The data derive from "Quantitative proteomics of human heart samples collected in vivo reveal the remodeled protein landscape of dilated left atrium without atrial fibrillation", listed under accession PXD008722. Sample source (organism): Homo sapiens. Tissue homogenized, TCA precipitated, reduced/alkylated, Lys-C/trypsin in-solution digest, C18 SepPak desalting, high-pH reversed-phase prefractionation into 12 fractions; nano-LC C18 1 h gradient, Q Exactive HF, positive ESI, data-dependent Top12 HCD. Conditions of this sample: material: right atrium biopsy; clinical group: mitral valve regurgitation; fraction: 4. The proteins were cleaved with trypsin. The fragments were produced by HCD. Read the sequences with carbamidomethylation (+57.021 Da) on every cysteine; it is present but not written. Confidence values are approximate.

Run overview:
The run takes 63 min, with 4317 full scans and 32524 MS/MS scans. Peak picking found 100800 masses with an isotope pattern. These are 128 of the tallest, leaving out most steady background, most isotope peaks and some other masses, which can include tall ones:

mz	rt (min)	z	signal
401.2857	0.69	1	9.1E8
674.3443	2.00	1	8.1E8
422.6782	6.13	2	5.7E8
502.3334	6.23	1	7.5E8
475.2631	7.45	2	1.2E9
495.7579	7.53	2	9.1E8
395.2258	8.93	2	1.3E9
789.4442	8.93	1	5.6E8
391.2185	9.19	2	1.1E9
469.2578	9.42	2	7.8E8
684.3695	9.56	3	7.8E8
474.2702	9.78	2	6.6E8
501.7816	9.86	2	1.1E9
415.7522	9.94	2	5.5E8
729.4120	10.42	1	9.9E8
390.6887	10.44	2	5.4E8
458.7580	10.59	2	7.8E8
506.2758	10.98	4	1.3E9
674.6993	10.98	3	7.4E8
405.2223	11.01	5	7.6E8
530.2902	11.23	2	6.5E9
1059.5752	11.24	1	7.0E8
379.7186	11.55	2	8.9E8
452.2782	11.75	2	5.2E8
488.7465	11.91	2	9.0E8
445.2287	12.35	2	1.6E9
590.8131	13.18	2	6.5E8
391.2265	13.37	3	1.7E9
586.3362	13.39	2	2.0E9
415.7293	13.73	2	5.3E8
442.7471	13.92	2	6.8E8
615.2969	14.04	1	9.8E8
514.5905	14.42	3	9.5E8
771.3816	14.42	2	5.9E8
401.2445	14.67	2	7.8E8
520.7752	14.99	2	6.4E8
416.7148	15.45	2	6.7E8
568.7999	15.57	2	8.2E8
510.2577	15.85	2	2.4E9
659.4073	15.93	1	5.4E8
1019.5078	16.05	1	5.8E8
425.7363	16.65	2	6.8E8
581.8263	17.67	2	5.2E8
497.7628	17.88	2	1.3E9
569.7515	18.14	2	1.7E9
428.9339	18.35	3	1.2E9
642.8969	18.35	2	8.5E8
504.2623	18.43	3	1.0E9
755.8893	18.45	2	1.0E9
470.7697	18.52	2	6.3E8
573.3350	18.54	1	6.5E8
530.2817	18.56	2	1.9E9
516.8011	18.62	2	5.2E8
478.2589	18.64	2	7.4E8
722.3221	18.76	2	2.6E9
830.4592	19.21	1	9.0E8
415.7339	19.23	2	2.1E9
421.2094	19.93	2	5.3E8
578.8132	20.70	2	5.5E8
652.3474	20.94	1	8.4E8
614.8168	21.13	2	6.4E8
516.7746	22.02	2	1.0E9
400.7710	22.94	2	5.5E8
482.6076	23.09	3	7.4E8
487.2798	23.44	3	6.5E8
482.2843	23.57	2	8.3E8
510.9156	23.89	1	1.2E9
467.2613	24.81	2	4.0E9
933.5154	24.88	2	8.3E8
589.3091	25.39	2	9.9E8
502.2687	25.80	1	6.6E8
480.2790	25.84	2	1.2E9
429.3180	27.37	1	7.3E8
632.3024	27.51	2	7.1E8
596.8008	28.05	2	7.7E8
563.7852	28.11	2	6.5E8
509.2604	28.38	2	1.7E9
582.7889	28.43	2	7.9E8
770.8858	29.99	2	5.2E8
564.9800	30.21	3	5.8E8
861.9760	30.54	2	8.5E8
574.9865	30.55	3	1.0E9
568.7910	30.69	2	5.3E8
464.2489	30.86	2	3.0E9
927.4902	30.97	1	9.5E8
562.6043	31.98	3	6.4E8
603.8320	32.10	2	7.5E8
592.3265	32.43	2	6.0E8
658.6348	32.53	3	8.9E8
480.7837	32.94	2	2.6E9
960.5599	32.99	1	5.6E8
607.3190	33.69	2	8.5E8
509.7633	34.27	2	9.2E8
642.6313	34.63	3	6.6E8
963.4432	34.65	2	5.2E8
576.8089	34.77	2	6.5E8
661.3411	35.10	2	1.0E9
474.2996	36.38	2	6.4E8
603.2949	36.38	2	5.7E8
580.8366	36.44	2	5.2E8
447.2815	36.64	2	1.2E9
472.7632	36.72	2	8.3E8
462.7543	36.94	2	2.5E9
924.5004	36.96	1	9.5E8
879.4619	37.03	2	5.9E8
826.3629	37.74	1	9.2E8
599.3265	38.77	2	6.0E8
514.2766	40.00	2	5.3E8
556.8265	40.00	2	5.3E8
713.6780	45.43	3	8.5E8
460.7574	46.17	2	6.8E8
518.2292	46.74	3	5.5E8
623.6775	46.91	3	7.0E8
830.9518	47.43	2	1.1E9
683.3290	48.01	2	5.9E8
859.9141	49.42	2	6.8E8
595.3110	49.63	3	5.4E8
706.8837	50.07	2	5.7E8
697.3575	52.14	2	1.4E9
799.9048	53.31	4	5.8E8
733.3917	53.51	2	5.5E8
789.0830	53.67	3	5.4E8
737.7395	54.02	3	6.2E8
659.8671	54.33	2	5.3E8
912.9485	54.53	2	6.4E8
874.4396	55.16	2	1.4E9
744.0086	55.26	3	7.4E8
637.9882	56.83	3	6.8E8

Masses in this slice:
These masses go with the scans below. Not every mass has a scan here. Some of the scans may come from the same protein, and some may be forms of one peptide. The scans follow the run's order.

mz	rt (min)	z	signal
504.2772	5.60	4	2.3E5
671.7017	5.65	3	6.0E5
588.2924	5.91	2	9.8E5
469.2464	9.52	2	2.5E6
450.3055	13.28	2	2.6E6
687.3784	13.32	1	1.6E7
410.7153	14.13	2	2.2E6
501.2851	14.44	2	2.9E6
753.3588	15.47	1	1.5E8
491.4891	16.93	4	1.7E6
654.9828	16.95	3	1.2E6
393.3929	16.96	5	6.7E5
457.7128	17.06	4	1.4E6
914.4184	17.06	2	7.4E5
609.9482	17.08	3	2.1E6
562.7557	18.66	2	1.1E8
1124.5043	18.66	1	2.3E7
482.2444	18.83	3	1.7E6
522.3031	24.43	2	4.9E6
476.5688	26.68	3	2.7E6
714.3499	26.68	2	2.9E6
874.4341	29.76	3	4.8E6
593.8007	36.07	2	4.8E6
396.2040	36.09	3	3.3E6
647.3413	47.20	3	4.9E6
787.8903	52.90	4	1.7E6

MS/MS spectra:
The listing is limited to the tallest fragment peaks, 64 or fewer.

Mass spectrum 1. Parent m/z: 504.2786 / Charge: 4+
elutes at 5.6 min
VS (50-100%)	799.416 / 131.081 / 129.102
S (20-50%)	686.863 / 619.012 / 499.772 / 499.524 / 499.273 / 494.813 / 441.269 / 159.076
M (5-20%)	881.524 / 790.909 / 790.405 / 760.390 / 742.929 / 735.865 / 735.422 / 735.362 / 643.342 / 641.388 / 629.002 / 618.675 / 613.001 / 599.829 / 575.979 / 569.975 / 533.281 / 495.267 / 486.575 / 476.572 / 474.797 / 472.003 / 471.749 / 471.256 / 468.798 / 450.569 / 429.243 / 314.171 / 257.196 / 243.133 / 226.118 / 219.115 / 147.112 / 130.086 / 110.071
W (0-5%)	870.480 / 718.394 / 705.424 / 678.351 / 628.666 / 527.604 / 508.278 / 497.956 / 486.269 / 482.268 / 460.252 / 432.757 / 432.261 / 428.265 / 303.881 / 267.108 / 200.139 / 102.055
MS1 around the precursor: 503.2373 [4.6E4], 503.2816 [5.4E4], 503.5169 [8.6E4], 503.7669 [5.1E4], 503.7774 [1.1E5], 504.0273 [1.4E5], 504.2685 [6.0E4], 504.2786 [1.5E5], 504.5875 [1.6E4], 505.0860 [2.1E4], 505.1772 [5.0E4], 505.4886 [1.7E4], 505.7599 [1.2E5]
Potential peptides:
* SAKKPQSSSTEPARKPGQK with an M+2 precursor (99%)
From: Hepatoma-derived growth factor-related protein 2 (HDGFL2, Q7Z4V5)
Peak labels: 102.06 [imm(E)], 129.10 [y1-H2O], 130.09 [y1-NH3], 131.08 [a2], 147.11 [y1], 159.08 [b2], 200.14 [int(AK)], 226.12 [int(PQ)], 257.20 [int(KK)], 429.24 [y4], 432.76 [y8-NH3 2+], 441.27 [y8 2+], 499.27 [parent-H2O 4+], 499.52 [parent-NH3 4+], 499.77 [parent-NH3 4+ 13C], 533.28 [y15 3+], 575.98 [y16 3+], 599.83 [y11 2+], 618.68 [y17 3+], 619.01 [y17 3+ 13C], 643.34 [y12 2+], 678.35 [y13-NH3 2+], 686.86 [y13 2+], 790.41 [y15-H2O 2+], 790.91 [y15-NH3 2+], 799.42 [y15 2+], 881.52 [y8]

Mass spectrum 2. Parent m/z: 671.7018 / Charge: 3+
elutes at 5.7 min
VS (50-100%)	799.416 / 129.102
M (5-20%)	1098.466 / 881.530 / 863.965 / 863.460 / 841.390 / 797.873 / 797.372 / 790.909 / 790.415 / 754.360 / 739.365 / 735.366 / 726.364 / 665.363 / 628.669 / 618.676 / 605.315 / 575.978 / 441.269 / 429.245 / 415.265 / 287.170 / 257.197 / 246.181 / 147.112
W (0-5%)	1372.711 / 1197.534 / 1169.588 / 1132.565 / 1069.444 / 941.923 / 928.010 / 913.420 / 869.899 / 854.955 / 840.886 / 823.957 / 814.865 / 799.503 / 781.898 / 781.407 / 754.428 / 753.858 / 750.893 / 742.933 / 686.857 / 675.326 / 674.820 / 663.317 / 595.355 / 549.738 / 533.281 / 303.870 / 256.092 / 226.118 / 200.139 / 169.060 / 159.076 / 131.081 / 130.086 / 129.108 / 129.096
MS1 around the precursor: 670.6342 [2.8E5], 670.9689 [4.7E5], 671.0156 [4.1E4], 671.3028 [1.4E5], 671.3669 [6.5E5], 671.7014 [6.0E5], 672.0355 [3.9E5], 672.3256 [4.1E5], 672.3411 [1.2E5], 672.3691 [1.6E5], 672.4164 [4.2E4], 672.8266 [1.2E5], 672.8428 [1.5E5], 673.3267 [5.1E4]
Potential peptides:
* SAKKPQSSSTEPARKPGQK with an M+1 precursor (90%)
From: Hepatoma-derived growth factor-related protein 2 (HDGFL2, Q7Z4V5)
Peak labels: 129.10 [y1-H2O], 130.09 [y1-NH3], 131.08 [a2], 147.11 [y1], 159.08 [b2], 200.14 [int(AK)], 226.12 [int(PQ)], 257.20 [int(KK)], 287.17 [b3], 415.27 [b4], 429.25 [y4], 441.27 [y8 2+], 575.98 [y16 3+], 618.68 [y17 3+], 665.36 [parent-H2O 3+], 686.86 [y13 2+], 750.89 [y14 2+], 790.42 [y15-H2O 2+], 790.91 [y15-NH3 2+], 799.42 [y15 2+], 854.96 [y16-NH3 2+], 863.46 [y16 2+], 863.97 [y16 2+ 13C], 881.53 [y8], 1372.71 [y13]

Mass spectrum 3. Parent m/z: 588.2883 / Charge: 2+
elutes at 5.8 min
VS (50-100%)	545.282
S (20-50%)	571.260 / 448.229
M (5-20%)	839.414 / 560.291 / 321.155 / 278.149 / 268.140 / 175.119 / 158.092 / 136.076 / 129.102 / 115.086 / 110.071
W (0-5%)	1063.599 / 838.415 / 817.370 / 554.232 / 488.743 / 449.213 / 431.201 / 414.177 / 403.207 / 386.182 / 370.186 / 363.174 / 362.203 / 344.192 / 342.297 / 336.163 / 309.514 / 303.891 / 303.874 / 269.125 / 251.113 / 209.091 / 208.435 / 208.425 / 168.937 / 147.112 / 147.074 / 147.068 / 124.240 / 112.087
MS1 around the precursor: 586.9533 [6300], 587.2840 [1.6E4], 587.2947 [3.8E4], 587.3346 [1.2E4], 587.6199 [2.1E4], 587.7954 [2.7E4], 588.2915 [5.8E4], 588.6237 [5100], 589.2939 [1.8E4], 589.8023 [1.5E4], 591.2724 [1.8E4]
Potential peptides: no reliable match

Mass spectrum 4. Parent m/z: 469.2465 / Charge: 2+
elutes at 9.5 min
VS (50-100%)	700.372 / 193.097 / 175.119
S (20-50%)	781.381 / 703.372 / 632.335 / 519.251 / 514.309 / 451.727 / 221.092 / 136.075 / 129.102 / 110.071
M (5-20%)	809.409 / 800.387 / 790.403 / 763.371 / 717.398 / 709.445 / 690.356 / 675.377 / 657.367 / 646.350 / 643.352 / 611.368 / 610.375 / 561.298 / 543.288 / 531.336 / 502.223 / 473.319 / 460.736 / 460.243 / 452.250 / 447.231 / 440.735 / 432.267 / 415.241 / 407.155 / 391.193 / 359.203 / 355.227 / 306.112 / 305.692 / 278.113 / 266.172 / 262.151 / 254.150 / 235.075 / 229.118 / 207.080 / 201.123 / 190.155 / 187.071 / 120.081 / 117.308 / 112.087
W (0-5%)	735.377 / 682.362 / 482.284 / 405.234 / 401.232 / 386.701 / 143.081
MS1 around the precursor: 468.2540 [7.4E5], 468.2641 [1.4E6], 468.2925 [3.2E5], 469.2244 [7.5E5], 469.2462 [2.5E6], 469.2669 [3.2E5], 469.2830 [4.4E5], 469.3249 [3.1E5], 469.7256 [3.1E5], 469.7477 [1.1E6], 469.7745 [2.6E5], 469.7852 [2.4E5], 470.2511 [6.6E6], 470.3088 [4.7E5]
Potential peptides:
* GYGEVTRR (99%)
From: Mitochondrial import inner membrane translocase subunit Tim21 (TIMM21, Q9BVV7)
Peak labels: 112.09 [imm(R-NH3)], 136.08 [imm(Y)], 175.12 [y1], 187.07 [int(GE)], 193.10 [a2], 201.12 [int(VT)], 221.09 [b2], 229.12 [int(EV)], 266.17 [y4 2+], 278.11 [b3], 359.20 [y6 2+], 407.16 [b4], 415.24 [y3-NH3], 432.27 [y3], 440.74 [y7 2+], 460.24 [parent-H2O 2+], 460.74 [parent-NH3 2+], 514.31 [y4-NH3], 531.34 [y4], 643.35 [y5-NH3], 700.37 [y6-NH3], 717.40 [y6], 735.38 [a7], 763.37 [b7]

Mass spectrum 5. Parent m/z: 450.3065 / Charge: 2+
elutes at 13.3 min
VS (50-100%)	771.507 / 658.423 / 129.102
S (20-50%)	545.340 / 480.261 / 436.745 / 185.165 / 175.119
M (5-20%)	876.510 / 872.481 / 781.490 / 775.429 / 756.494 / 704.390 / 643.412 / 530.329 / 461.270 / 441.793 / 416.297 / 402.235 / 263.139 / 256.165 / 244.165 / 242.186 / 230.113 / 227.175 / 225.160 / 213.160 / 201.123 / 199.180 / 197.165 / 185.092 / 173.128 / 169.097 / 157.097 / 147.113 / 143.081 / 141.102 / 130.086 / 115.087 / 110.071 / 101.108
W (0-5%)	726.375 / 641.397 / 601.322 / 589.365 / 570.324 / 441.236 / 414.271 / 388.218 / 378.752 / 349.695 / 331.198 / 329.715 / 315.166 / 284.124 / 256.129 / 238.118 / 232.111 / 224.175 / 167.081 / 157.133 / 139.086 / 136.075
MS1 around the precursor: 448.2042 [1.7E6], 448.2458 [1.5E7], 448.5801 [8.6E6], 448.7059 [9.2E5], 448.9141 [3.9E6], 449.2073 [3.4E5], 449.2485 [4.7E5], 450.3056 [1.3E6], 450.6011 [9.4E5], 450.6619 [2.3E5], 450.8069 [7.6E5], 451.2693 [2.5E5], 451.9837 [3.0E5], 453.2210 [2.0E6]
Potential peptides:
* KLLERLK (45%)
* KIIELKR (40%)
* KILRELK (5%)
The fragments do not clearly separate these candidates.
Peak labels for the leading candidate: 101.11 [a1], 129.10 [y1-H2O], 130.09 [y1-NH3], 147.11 [y1], 224.18 [b2-H2O], 225.16 [b2-NH3], 242.19 [b2], 329.72 [y5 2+], 416.30 [y3], 441.79 [parent-NH3 2+], 545.34 [y4], 641.40 [y5-NH3], 658.42 [y5], 771.51 [y6]

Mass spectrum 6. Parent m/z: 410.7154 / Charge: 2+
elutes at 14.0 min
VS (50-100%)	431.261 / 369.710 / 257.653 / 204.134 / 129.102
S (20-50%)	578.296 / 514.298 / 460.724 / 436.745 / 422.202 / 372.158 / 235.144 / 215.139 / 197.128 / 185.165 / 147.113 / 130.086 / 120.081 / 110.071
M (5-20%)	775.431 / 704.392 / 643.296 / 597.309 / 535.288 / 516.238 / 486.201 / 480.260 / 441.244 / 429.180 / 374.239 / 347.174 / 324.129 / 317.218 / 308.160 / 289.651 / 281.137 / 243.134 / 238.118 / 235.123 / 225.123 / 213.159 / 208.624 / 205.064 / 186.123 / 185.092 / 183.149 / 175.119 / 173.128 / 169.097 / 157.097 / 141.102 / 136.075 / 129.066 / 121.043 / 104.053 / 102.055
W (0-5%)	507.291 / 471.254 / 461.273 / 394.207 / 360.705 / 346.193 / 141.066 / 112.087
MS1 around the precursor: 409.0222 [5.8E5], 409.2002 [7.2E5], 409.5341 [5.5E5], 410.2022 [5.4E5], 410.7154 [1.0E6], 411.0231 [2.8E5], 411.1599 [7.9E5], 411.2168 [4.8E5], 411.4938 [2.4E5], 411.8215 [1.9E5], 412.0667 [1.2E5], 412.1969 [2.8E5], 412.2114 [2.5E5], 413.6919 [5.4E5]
Potential peptides:
* ELM(+15.99)GGIGK (99%)
From: Reactive oxygen species modulator 1 (ROMO1, P60602)
Peak labels: 102.06 [a1], 104.05 [imm(M)], 129.10 [y1-H2O], 130.09 [y1-NH3], 147.11 [y1], 186.12 [y2-H2O], 204.13 [y2], 215.14 [a2], 225.12 [b2-H2O], 243.13 [b2], 257.65 [y6-CH4SO 2+], 281.14 [y6-NH3 2+], 289.65 [y6 2+], 317.22 [y3], 346.19 [y7 2+], 372.16 [b3-H2O], 374.24 [y4], 429.18 [b4-H2O], 431.26 [y5], 486.20 [b5-H2O], 514.30 [y6-CH4SO], 578.30 [y6]

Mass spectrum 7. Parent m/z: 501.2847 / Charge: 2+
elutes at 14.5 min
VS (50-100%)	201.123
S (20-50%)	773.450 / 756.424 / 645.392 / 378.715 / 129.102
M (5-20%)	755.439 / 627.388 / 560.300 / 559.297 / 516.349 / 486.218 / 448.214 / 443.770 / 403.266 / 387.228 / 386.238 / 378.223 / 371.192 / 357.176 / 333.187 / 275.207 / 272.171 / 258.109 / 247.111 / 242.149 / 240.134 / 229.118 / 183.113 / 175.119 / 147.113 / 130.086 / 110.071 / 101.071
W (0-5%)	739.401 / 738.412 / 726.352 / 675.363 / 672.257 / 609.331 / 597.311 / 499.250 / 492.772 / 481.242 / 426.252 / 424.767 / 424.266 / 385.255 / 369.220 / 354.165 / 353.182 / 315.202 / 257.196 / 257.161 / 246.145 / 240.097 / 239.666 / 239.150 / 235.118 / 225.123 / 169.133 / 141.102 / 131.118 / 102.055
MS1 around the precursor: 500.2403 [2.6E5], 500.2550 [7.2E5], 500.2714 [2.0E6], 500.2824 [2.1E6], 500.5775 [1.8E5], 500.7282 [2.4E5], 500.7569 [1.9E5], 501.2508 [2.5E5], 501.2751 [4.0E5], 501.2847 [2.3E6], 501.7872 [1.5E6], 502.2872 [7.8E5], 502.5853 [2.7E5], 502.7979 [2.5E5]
Potential peptides:
* DLQELQKK (99%)
From: Lipid droplet assembly factor 1 (LDAF1, Q96B96)
Peak labels: 101.07 [imm(Q)], 102.06 [imm(E)], 129.10 [y1-H2O], 130.09 [y1-NH3], 147.11 [y1], 201.12 [a2], 229.12 [b2], 240.10 [int(QE-H2O)], 242.15 [int(LQ)], 257.16 [int(QK)], 257.20 [y2-H2O], 258.11 [int(QE)], 275.21 [y2], 353.18 [int(LQE-H2O)], 357.18 [b3], 371.19 [int(LQE)], 378.22 [y6-H2O 2+], 378.72 [y6-NH3 2+], 385.26 [y3-H2O], 386.24 [y3-NH3], 387.23 [y6 2+], 403.27 [y3], 443.77 [y7 2+], 486.22 [b4], 492.77 [parent-NH3 2+], 499.25 [int(QELQ)], 516.35 [y4], 627.39 [y5-H2O], 645.39 [y5], 755.44 [y6-H2O], 756.42 [y6-NH3], 773.45 [y6]

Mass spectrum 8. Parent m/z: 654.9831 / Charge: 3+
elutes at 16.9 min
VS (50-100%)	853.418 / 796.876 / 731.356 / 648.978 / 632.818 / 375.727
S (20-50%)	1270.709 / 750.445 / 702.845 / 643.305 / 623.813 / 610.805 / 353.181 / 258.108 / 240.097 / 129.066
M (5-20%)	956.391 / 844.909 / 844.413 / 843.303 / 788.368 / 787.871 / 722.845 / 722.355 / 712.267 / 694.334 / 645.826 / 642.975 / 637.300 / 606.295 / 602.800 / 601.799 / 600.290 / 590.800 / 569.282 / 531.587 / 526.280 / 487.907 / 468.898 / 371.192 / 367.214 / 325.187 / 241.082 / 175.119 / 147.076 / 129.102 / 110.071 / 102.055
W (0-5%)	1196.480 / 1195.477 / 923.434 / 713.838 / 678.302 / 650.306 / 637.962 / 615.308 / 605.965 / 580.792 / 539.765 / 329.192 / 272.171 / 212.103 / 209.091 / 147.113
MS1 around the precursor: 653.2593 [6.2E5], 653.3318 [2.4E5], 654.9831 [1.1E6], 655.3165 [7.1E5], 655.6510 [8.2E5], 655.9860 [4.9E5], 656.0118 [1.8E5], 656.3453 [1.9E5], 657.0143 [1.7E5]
Potential peptides:
* EQLMGHSEWDHKRGPR (99%)
From: cGMP-inhibited 3',5'-cyclic phosphodiesterase 3A (PDE3A, Q14432)
Peak labels: 102.06 [a1], 110.07 [imm(H)], 175.12 [y1], 240.10 [b2-H2O], 241.08 [b2-NH3], 258.11 [b2], 272.17 [y2], 329.19 [y3], 353.18 [b3-H2O], 367.21 [y6-NH3 2+], 371.19 [b3], 375.73 [y6 2+], 526.28 [y8 2+], 531.59 [y13 3+], 569.28 [y14 3+], 590.80 [y9 2+], 648.98 [parent-H2O 3+], 678.30 [b6-H2O], 694.33 [y11-NH3 2+], 702.85 [y11 2+], 722.36 [y12-H2O 2+], 722.85 [y12-NH3 2+], 731.36 [y12 2+], 750.45 [y6], 787.87 [y13-H2O 2+], 788.37 [y13-NH3 2+], 796.88 [y13 2+], 844.41 [y14-H2O 2+], 844.91 [y14-NH3 2+], 853.42 [y14 2+], 1195.48 [b10-H2O]

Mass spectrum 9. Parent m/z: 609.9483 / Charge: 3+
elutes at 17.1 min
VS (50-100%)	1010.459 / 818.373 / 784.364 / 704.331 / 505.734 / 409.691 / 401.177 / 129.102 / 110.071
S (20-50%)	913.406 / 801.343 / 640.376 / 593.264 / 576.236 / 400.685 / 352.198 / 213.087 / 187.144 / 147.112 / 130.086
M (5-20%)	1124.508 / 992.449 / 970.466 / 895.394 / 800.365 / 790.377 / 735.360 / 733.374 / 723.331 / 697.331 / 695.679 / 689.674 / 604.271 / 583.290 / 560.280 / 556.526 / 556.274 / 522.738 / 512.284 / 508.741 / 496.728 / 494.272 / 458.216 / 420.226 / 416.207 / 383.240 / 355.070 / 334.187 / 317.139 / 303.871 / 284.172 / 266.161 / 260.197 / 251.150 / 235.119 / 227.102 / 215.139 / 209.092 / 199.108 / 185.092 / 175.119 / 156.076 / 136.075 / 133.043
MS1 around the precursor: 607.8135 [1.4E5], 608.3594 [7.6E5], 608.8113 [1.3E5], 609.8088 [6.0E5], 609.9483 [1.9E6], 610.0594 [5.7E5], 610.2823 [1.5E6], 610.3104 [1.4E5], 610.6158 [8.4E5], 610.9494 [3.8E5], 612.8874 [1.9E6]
Potential peptides:
* CRVCKNPESNYCLK (99%)
From: All-trans-retinol dehydrogenase [NAD(+)] ADH1B (ADH1B, P00325)
Peak labels: 129.10 [y1-H2O], 130.09 [y1-NH3], 133.04 [a1], 136.08 [imm(Y)], 147.11 [y1], 199.11 [int(PE-CO)], 209.09 [int(PE-H2O)], 227.10 [int(PE)], 260.20 [y2], 317.14 [b2], 400.69 [b6-H2O 2+], 401.18 [b6-NH3 2+], 409.69 [b6 2+], 416.21 [b3], 420.23 [y3], 458.22 [b7 2+], 496.73 [y8-H2O 2+], 505.73 [y8 2+], 522.74 [b8 2+], 576.24 [b4], 583.29 [y4], 604.27 [parent-NH3 3+], 697.33 [y5], 704.33 [b5], 784.36 [y6], 790.38 [a6], 800.37 [b6-H2O], 801.34 [b6-NH3], 818.37 [b6], 895.39 [y7-H2O], 913.41 [y7], 992.45 [y8-H2O], 1010.46 [y8], 1124.51 [y9]

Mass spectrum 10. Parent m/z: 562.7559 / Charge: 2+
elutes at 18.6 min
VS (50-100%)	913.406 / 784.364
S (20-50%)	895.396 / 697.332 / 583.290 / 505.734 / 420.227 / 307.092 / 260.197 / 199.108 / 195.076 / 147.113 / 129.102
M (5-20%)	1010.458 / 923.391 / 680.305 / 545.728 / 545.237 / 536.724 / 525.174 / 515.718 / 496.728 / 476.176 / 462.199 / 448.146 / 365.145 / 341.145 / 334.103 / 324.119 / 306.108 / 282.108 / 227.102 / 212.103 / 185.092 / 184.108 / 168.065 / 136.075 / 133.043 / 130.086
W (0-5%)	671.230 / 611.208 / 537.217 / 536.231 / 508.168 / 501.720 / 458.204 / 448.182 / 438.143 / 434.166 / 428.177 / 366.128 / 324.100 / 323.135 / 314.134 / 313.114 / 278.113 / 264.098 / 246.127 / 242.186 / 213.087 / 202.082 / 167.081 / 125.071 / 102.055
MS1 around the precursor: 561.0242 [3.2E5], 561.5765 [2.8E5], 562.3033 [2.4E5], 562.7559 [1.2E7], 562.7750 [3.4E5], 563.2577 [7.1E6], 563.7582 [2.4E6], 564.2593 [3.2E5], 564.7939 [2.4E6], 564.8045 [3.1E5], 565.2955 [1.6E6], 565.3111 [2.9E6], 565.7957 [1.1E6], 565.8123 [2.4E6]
Compared with scan 9, the neutral mass is about 703.33 Da lighter. Recurring here: that scan's y2, y3, y4, y5, y6, y7, y8 and y8 2+.
Potential peptides:
* NPESNYCLK (99%)
From: All-trans-retinol dehydrogenase [NAD(+)] ADH1B (ADH1B, P00325) (or a close relative)
Peak labels: 102.06 [imm(E)], 129.10 [y1-H2O], 130.09 [y1-NH3], 133.04 [imm(C(cam))], 136.08 [imm(Y)], 147.11 [y1], 184.11 [a2], 195.08 [b2-NH3], 199.11 [int(PE-CO)], 202.08 [int(SN)], 212.10 [b2], 227.10 [int(PE)], 242.19 [y2-H2O], 260.20 [y2], 278.11 [int(NY)], 314.13 [int(PES)], 323.14 [b3-H2O], 324.10 [int(YC)], 324.12 [b3-NH3], 341.15 [b3], 365.15 [int(SNY)], 420.23 [y3], 428.18 [b4], 438.14 [int(NYC)], 496.73 [y8-H2O 2+], 505.73 [y8 2+], 525.17 [int(SNYC)], 583.29 [y4], 680.31 [y5-NH3], 697.33 [y5], 784.36 [y6], 895.40 [y7-H2O], 913.41 [y7], 1010.46 [y8]

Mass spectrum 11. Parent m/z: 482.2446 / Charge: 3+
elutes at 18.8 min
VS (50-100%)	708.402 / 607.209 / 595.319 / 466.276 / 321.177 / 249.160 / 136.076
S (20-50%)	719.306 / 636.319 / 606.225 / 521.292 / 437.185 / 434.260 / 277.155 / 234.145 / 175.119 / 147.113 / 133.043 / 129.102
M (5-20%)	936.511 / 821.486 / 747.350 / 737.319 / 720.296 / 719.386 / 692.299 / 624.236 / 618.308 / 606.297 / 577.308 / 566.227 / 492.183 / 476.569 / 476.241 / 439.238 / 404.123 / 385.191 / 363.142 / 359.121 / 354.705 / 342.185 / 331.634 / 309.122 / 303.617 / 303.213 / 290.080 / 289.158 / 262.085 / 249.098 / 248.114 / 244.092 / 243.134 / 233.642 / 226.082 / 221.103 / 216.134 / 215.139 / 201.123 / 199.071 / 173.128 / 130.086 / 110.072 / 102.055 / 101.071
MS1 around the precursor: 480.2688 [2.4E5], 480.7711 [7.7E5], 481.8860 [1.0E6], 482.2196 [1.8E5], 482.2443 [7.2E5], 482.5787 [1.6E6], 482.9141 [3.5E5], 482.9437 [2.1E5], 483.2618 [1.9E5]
Potential peptides:
* QHNEDILEYKR (99%)
From: NADH dehydrogenase [ubiquinone] 1 subunit C1, mitochondrial (NDUFC1, O43677)
Peak labels: 101.07 [a1], 102.06 [imm(E)], 110.07 [imm(H)], 136.08 [imm(Y)], 175.12 [y1], 215.14 [int(LE-CO)], 226.08 [int(NE-H2O)], 233.64 [y3 2+], 243.13 [int(LE)], 244.09 [int(NE)], 248.11 [b2-H2O], 249.10 [b2-NH3], 289.16 [y4-H2O 2+], 303.21 [y2], 303.62 [b5-H2O 2+], 354.71 [y5 2+], 359.12 [int(NED)], 363.14 [b3-NH3], 466.28 [y3], 476.24 [parent-H2O 3+], 476.57 [parent-NH3 3+], 492.18 [b4-NH3], 577.31 [y4-H2O], 595.32 [y4], 606.23 [b5-H2O], 607.21 [b5-NH3], 624.24 [b5], 708.40 [y5], 719.31 [b6-H2O], 720.30 [b6-NH3], 737.32 [b6], 821.49 [y6], 936.51 [y7]
Apparently also in the isolation window: YICENQDSISSK [z=3] - 147.11 [y1], 234.15 [y2], 277.16 [b2], 321.18 [y3], 434.26 [y4], 437.19 [b3], 521.29 [y5], 566.23 [b4], 636.32 [y6]

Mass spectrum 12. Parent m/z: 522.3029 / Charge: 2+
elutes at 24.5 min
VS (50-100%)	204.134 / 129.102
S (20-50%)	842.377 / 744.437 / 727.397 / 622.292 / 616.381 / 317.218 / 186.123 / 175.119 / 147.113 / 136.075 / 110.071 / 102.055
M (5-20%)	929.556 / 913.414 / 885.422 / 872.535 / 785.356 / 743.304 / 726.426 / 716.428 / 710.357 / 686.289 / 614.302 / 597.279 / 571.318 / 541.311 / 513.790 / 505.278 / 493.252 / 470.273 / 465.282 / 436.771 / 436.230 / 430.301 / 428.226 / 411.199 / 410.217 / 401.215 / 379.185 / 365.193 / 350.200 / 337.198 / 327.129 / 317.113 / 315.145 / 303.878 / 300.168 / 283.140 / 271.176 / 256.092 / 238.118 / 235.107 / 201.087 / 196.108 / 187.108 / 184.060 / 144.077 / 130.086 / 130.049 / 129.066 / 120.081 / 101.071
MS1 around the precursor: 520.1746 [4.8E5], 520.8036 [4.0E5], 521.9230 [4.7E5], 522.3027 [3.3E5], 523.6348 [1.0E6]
Potential peptides:
* NGKQWLLGK (99%)
From: Oxaloacetate tautomerase FAHD2B, mitochondrial (FAHD2B, Q6P2I3) (or a close relative)
Peak labels: 101.07 [imm(Q)], 129.10 [y1-H2O], 130.09 [y1-NH3], 144.08 [a2], 147.11 [y1], 186.12 [y2-H2O], 187.11 [y2-NH3], 204.13 [y2], 283.14 [b3-NH3], 300.17 [b3], 315.15 [int(QW)], 317.22 [y3], 410.22 [b4-H2O], 411.20 [b4-NH3], 428.23 [b4], 430.30 [y4], 436.77 [y7 2+], 465.28 [y8 2+], 470.27 [int(WLLG)], 513.79 [parent-NH3 2+], 541.31 [int(QWLL)], 597.28 [b5-NH3], 614.30 [b5], 616.38 [y5], 710.36 [b6-NH3], 744.44 [y6], 872.54 [y7], 929.56 [y8]

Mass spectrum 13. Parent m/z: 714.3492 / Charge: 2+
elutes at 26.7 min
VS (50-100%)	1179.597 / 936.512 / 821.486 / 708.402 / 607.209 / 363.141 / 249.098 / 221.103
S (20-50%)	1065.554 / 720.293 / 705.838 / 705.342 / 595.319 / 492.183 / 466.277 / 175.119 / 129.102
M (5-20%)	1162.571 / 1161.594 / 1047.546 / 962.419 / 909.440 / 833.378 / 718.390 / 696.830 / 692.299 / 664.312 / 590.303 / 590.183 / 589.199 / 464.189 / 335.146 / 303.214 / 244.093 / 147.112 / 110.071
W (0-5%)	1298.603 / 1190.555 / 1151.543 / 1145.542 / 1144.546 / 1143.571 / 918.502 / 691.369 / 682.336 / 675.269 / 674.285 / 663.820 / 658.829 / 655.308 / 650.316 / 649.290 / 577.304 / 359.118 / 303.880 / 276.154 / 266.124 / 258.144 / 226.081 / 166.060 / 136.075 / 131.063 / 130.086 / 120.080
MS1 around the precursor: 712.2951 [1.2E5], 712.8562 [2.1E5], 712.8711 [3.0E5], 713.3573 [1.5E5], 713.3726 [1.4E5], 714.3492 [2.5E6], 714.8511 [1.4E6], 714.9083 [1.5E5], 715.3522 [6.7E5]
Against scan 11, the neutral mass is about 17.03 Da lighter. The peaks in common include that scan's y1, y2, y3, y4, y5, y6 and y7. Moved by the same mass: that scan's b5 to 607.21, b6 to 720.29.
Potential peptides:
* (-17.03)-QHNEDILEYKR (99%)
From: NADH dehydrogenase [ubiquinone] 1 subunit C1, mitochondrial (NDUFC1, O43677)
Peak labels: 110.07 [imm(H)], 136.08 [imm(Y)], 175.12 [y1], 221.10 [a2], 226.08 [int(NE-H2O)], 244.09 [int(NE)], 249.10 [b2], 303.21 [y2], 335.15 [a3], 359.12 [int(NED)], 363.14 [b3], 464.19 [a4], 466.28 [y3], 492.18 [b4], 577.30 [y4-H2O], 589.20 [b5-H2O], 590.18 [b5-NH3], 590.30 [y9 2+], 595.32 [y4], 607.21 [b5], 650.32 [y10-NH3 2+], 658.83 [y10 2+], 691.37 [y5-NH3], 692.30 [a6], 705.34 [parent-H2O 2+], 705.84 [parent-NH3 2+], 708.40 [y5], 720.29 [b6], 821.49 [y6], 833.38 [b7], 918.50 [y7-H2O], 936.51 [y7], 962.42 [b8], 1047.55 [y8-H2O], 1065.55 [y8], 1161.59 [y9-H2O], 1162.57 [y9-NH3], 1179.60 [y9]

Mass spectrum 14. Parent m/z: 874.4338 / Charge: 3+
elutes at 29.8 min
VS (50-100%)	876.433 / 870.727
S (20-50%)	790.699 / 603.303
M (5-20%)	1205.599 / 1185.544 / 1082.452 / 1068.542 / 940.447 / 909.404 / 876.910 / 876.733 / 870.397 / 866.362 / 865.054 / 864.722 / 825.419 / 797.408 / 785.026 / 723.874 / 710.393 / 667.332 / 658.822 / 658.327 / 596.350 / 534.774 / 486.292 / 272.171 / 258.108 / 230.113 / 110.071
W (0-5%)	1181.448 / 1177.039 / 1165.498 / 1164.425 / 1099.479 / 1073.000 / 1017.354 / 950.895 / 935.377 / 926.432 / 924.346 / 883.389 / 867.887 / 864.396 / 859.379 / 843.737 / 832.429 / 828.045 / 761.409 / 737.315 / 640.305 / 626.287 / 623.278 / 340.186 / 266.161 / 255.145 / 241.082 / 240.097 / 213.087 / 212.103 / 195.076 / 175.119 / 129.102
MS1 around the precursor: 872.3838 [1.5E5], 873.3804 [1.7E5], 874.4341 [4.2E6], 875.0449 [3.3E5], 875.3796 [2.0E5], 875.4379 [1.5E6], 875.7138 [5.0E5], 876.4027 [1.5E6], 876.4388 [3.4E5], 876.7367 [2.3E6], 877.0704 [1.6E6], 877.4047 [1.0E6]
Potential peptides: no confident match

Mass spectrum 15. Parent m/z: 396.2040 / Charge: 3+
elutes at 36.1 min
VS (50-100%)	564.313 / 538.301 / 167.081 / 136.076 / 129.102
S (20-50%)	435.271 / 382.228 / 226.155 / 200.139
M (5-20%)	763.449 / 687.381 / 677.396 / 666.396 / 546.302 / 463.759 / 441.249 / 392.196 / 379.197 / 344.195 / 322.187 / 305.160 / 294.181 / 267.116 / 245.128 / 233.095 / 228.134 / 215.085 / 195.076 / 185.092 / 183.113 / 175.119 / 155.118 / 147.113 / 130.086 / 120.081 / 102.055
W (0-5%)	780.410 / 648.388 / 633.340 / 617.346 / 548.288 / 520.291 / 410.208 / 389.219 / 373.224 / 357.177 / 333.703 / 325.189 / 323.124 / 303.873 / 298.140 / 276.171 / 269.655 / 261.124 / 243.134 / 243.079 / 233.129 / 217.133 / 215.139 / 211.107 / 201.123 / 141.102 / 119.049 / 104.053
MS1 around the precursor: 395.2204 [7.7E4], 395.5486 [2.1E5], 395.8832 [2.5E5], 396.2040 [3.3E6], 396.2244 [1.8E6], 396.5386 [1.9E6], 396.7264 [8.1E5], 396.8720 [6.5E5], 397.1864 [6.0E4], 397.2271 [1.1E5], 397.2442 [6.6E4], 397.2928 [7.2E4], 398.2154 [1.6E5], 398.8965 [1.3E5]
Potential peptides:
* EMYPKPFFK (99%)
From: Immunoglobulin superfamily member 1 (IGSF1, Q8N6C5)
Peak labels: 102.06 [a1], 104.05 [imm(M)], 120.08 [imm(F)], 129.10 [y1-H2O], 130.09 [y1-NH3], 136.08 [imm(Y)], 147.11 [y1], 233.10 [a2], 243.08 [b2-H2O], 269.66 [y4 2+], 276.17 [y2-H2O], 294.18 [y2], 325.19 [y5-NH3 2+], 333.70 [y5 2+], 373.22 [int(KPF)], 382.23 [y6 2+], 389.22 [int(YPK)], 392.20 [int(PFF)], 441.25 [y3], 463.76 [y7 2+], 520.29 [y4-H2O], 538.30 [y4], 617.35 [int(PKPFF)], 666.40 [y5], 763.45 [y6]

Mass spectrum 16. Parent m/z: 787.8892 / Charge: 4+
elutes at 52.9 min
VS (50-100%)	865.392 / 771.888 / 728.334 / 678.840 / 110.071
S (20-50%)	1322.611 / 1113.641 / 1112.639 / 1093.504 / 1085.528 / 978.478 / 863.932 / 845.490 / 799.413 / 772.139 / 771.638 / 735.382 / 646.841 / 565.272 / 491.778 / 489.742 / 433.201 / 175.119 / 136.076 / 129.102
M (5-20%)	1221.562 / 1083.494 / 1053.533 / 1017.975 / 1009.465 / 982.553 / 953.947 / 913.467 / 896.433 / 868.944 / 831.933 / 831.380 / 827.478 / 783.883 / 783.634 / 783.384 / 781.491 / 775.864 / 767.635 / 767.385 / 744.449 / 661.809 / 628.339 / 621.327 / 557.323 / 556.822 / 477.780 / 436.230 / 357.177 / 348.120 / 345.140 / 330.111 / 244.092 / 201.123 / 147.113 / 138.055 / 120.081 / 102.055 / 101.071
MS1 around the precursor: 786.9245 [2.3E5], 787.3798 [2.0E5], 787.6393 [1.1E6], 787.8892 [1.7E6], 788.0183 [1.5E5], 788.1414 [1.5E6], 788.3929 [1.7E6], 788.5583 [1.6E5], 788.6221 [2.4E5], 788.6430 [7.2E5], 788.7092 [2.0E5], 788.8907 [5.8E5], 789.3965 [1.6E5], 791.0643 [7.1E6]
Potential peptides:
* LRTM(+15.99)LITHMQDLQEVTQDLHYENFR with an M+1 precursor (99%)
From: Septin-2 (SEPTIN2, Q15019)
Peak labels: 101.07 [imm(Q)], 102.06 [imm(E)], 110.07 [imm(H)], 120.08 [imm(F)], 136.08 [imm(Y)], 175.12 [y1], 201.12 [int(VT)], 244.09 [int(QD)], 345.14 [int(TQD)], 357.18 [int(QDL)], 433.20 [y6 2+], 436.23 [y3], 489.74 [y7 2+], 491.78 [b8 2+], 565.27 [y4], 621.33 [b10 2+], 661.81 [y10 2+], 678.84 [b11 2+], 728.33 [y5], 735.38 [b12 2+], 744.45 [b6], 771.64 [parent-CH4SO 4+], 771.89 [parent-CH4SO 4+ 13C], 772.14 [parent-CH4SO 4+ 13C2], 775.86 [y12 2+], 781.49 [b7-CH4SO], 783.38 [parent-NH3 4+], 783.63 [parent-NH3 4+ 13C], 783.88 [parent-NH3 4+ 13C2], 799.41 [b13 2+], 827.48 [b7-H2O], 831.38 [y13-NH3 2+], 845.49 [b7], 863.93 [b14 2+], 865.39 [y6], 896.43 [y14 2+], 913.47 [b15 2+], 953.95 [y15 2+], 978.48 [y7], 982.55 [b8], 1009.47 [y16-NH3 2+], 1017.98 [y16 2+], 1083.49 [y17 2+], 1085.53 [b18 2+], 1093.50 [y8], 1221.56 [y9], 1322.61 [y10]

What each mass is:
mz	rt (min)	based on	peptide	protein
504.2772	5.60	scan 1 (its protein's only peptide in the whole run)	SAKKPQSSSTEPARKPGQK with an M+2 precursor	HDGFL2 (rests on one peptide)
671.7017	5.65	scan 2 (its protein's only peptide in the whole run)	SAKKPQSSSTEPARKPGQK with an M+1 precursor	HDGFL2 (rests on one peptide)
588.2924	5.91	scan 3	unknown	-
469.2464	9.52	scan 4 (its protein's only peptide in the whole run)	GYGEVTRR	TIMM21 (rests on one peptide)
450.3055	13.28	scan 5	KLLERLK (only a guess)	-
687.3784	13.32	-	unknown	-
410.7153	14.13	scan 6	ELM(+15.99)GGIGK	ROMO1
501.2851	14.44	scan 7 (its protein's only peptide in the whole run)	DLQELQKK	LDAF1 (rests on one peptide)
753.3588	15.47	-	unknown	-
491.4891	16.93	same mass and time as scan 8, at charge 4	EQLMGHSEWDHKRGPR	PDE3A
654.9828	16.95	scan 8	EQLMGHSEWDHKRGPR	PDE3A
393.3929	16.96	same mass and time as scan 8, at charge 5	EQLMGHSEWDHKRGPR	PDE3A
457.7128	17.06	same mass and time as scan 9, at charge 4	CRVCKNPESNYCLK	ADH1B
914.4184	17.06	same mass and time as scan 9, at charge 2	CRVCKNPESNYCLK	ADH1B
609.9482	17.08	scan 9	CRVCKNPESNYCLK	ADH1B
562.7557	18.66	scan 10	NPESNYCLK	ADH1B (or a close relative)
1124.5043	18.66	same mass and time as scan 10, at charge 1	NPESNYCLK	ADH1B (or a close relative)
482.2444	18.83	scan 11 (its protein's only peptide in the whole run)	QHNEDILEYKR	NDUFC1 (rests on one peptide)
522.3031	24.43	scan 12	NGKQWLLGK	FAHD2B (or a close relative)
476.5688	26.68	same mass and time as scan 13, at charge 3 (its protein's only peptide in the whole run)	(-17.03)-QHNEDILEYKR	NDUFC1 (rests on one peptide)
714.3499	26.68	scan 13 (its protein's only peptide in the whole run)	(-17.03)-QHNEDILEYKR	NDUFC1 (rests on one peptide)
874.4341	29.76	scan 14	unknown	-
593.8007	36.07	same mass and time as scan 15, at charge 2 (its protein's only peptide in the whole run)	EMYPKPFFK	IGSF1 (rests on one peptide)
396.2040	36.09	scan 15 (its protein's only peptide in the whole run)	EMYPKPFFK	IGSF1 (rests on one peptide)
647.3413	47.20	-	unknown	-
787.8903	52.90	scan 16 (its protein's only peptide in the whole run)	LRTM(+15.99)LITHMQDLQEVTQDLHYENFR with an M+1 precursor	SEPTIN2 (rests on one peptide)

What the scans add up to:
- Scans 9 and 10: 2 peptides of All-trans-retinol dehydrogenase [NAD(+)] ADH1B (ADH1B, P00325). These scans cover residues 101-114 of its 375 residues. 1 of the peptides could also come from a close relative.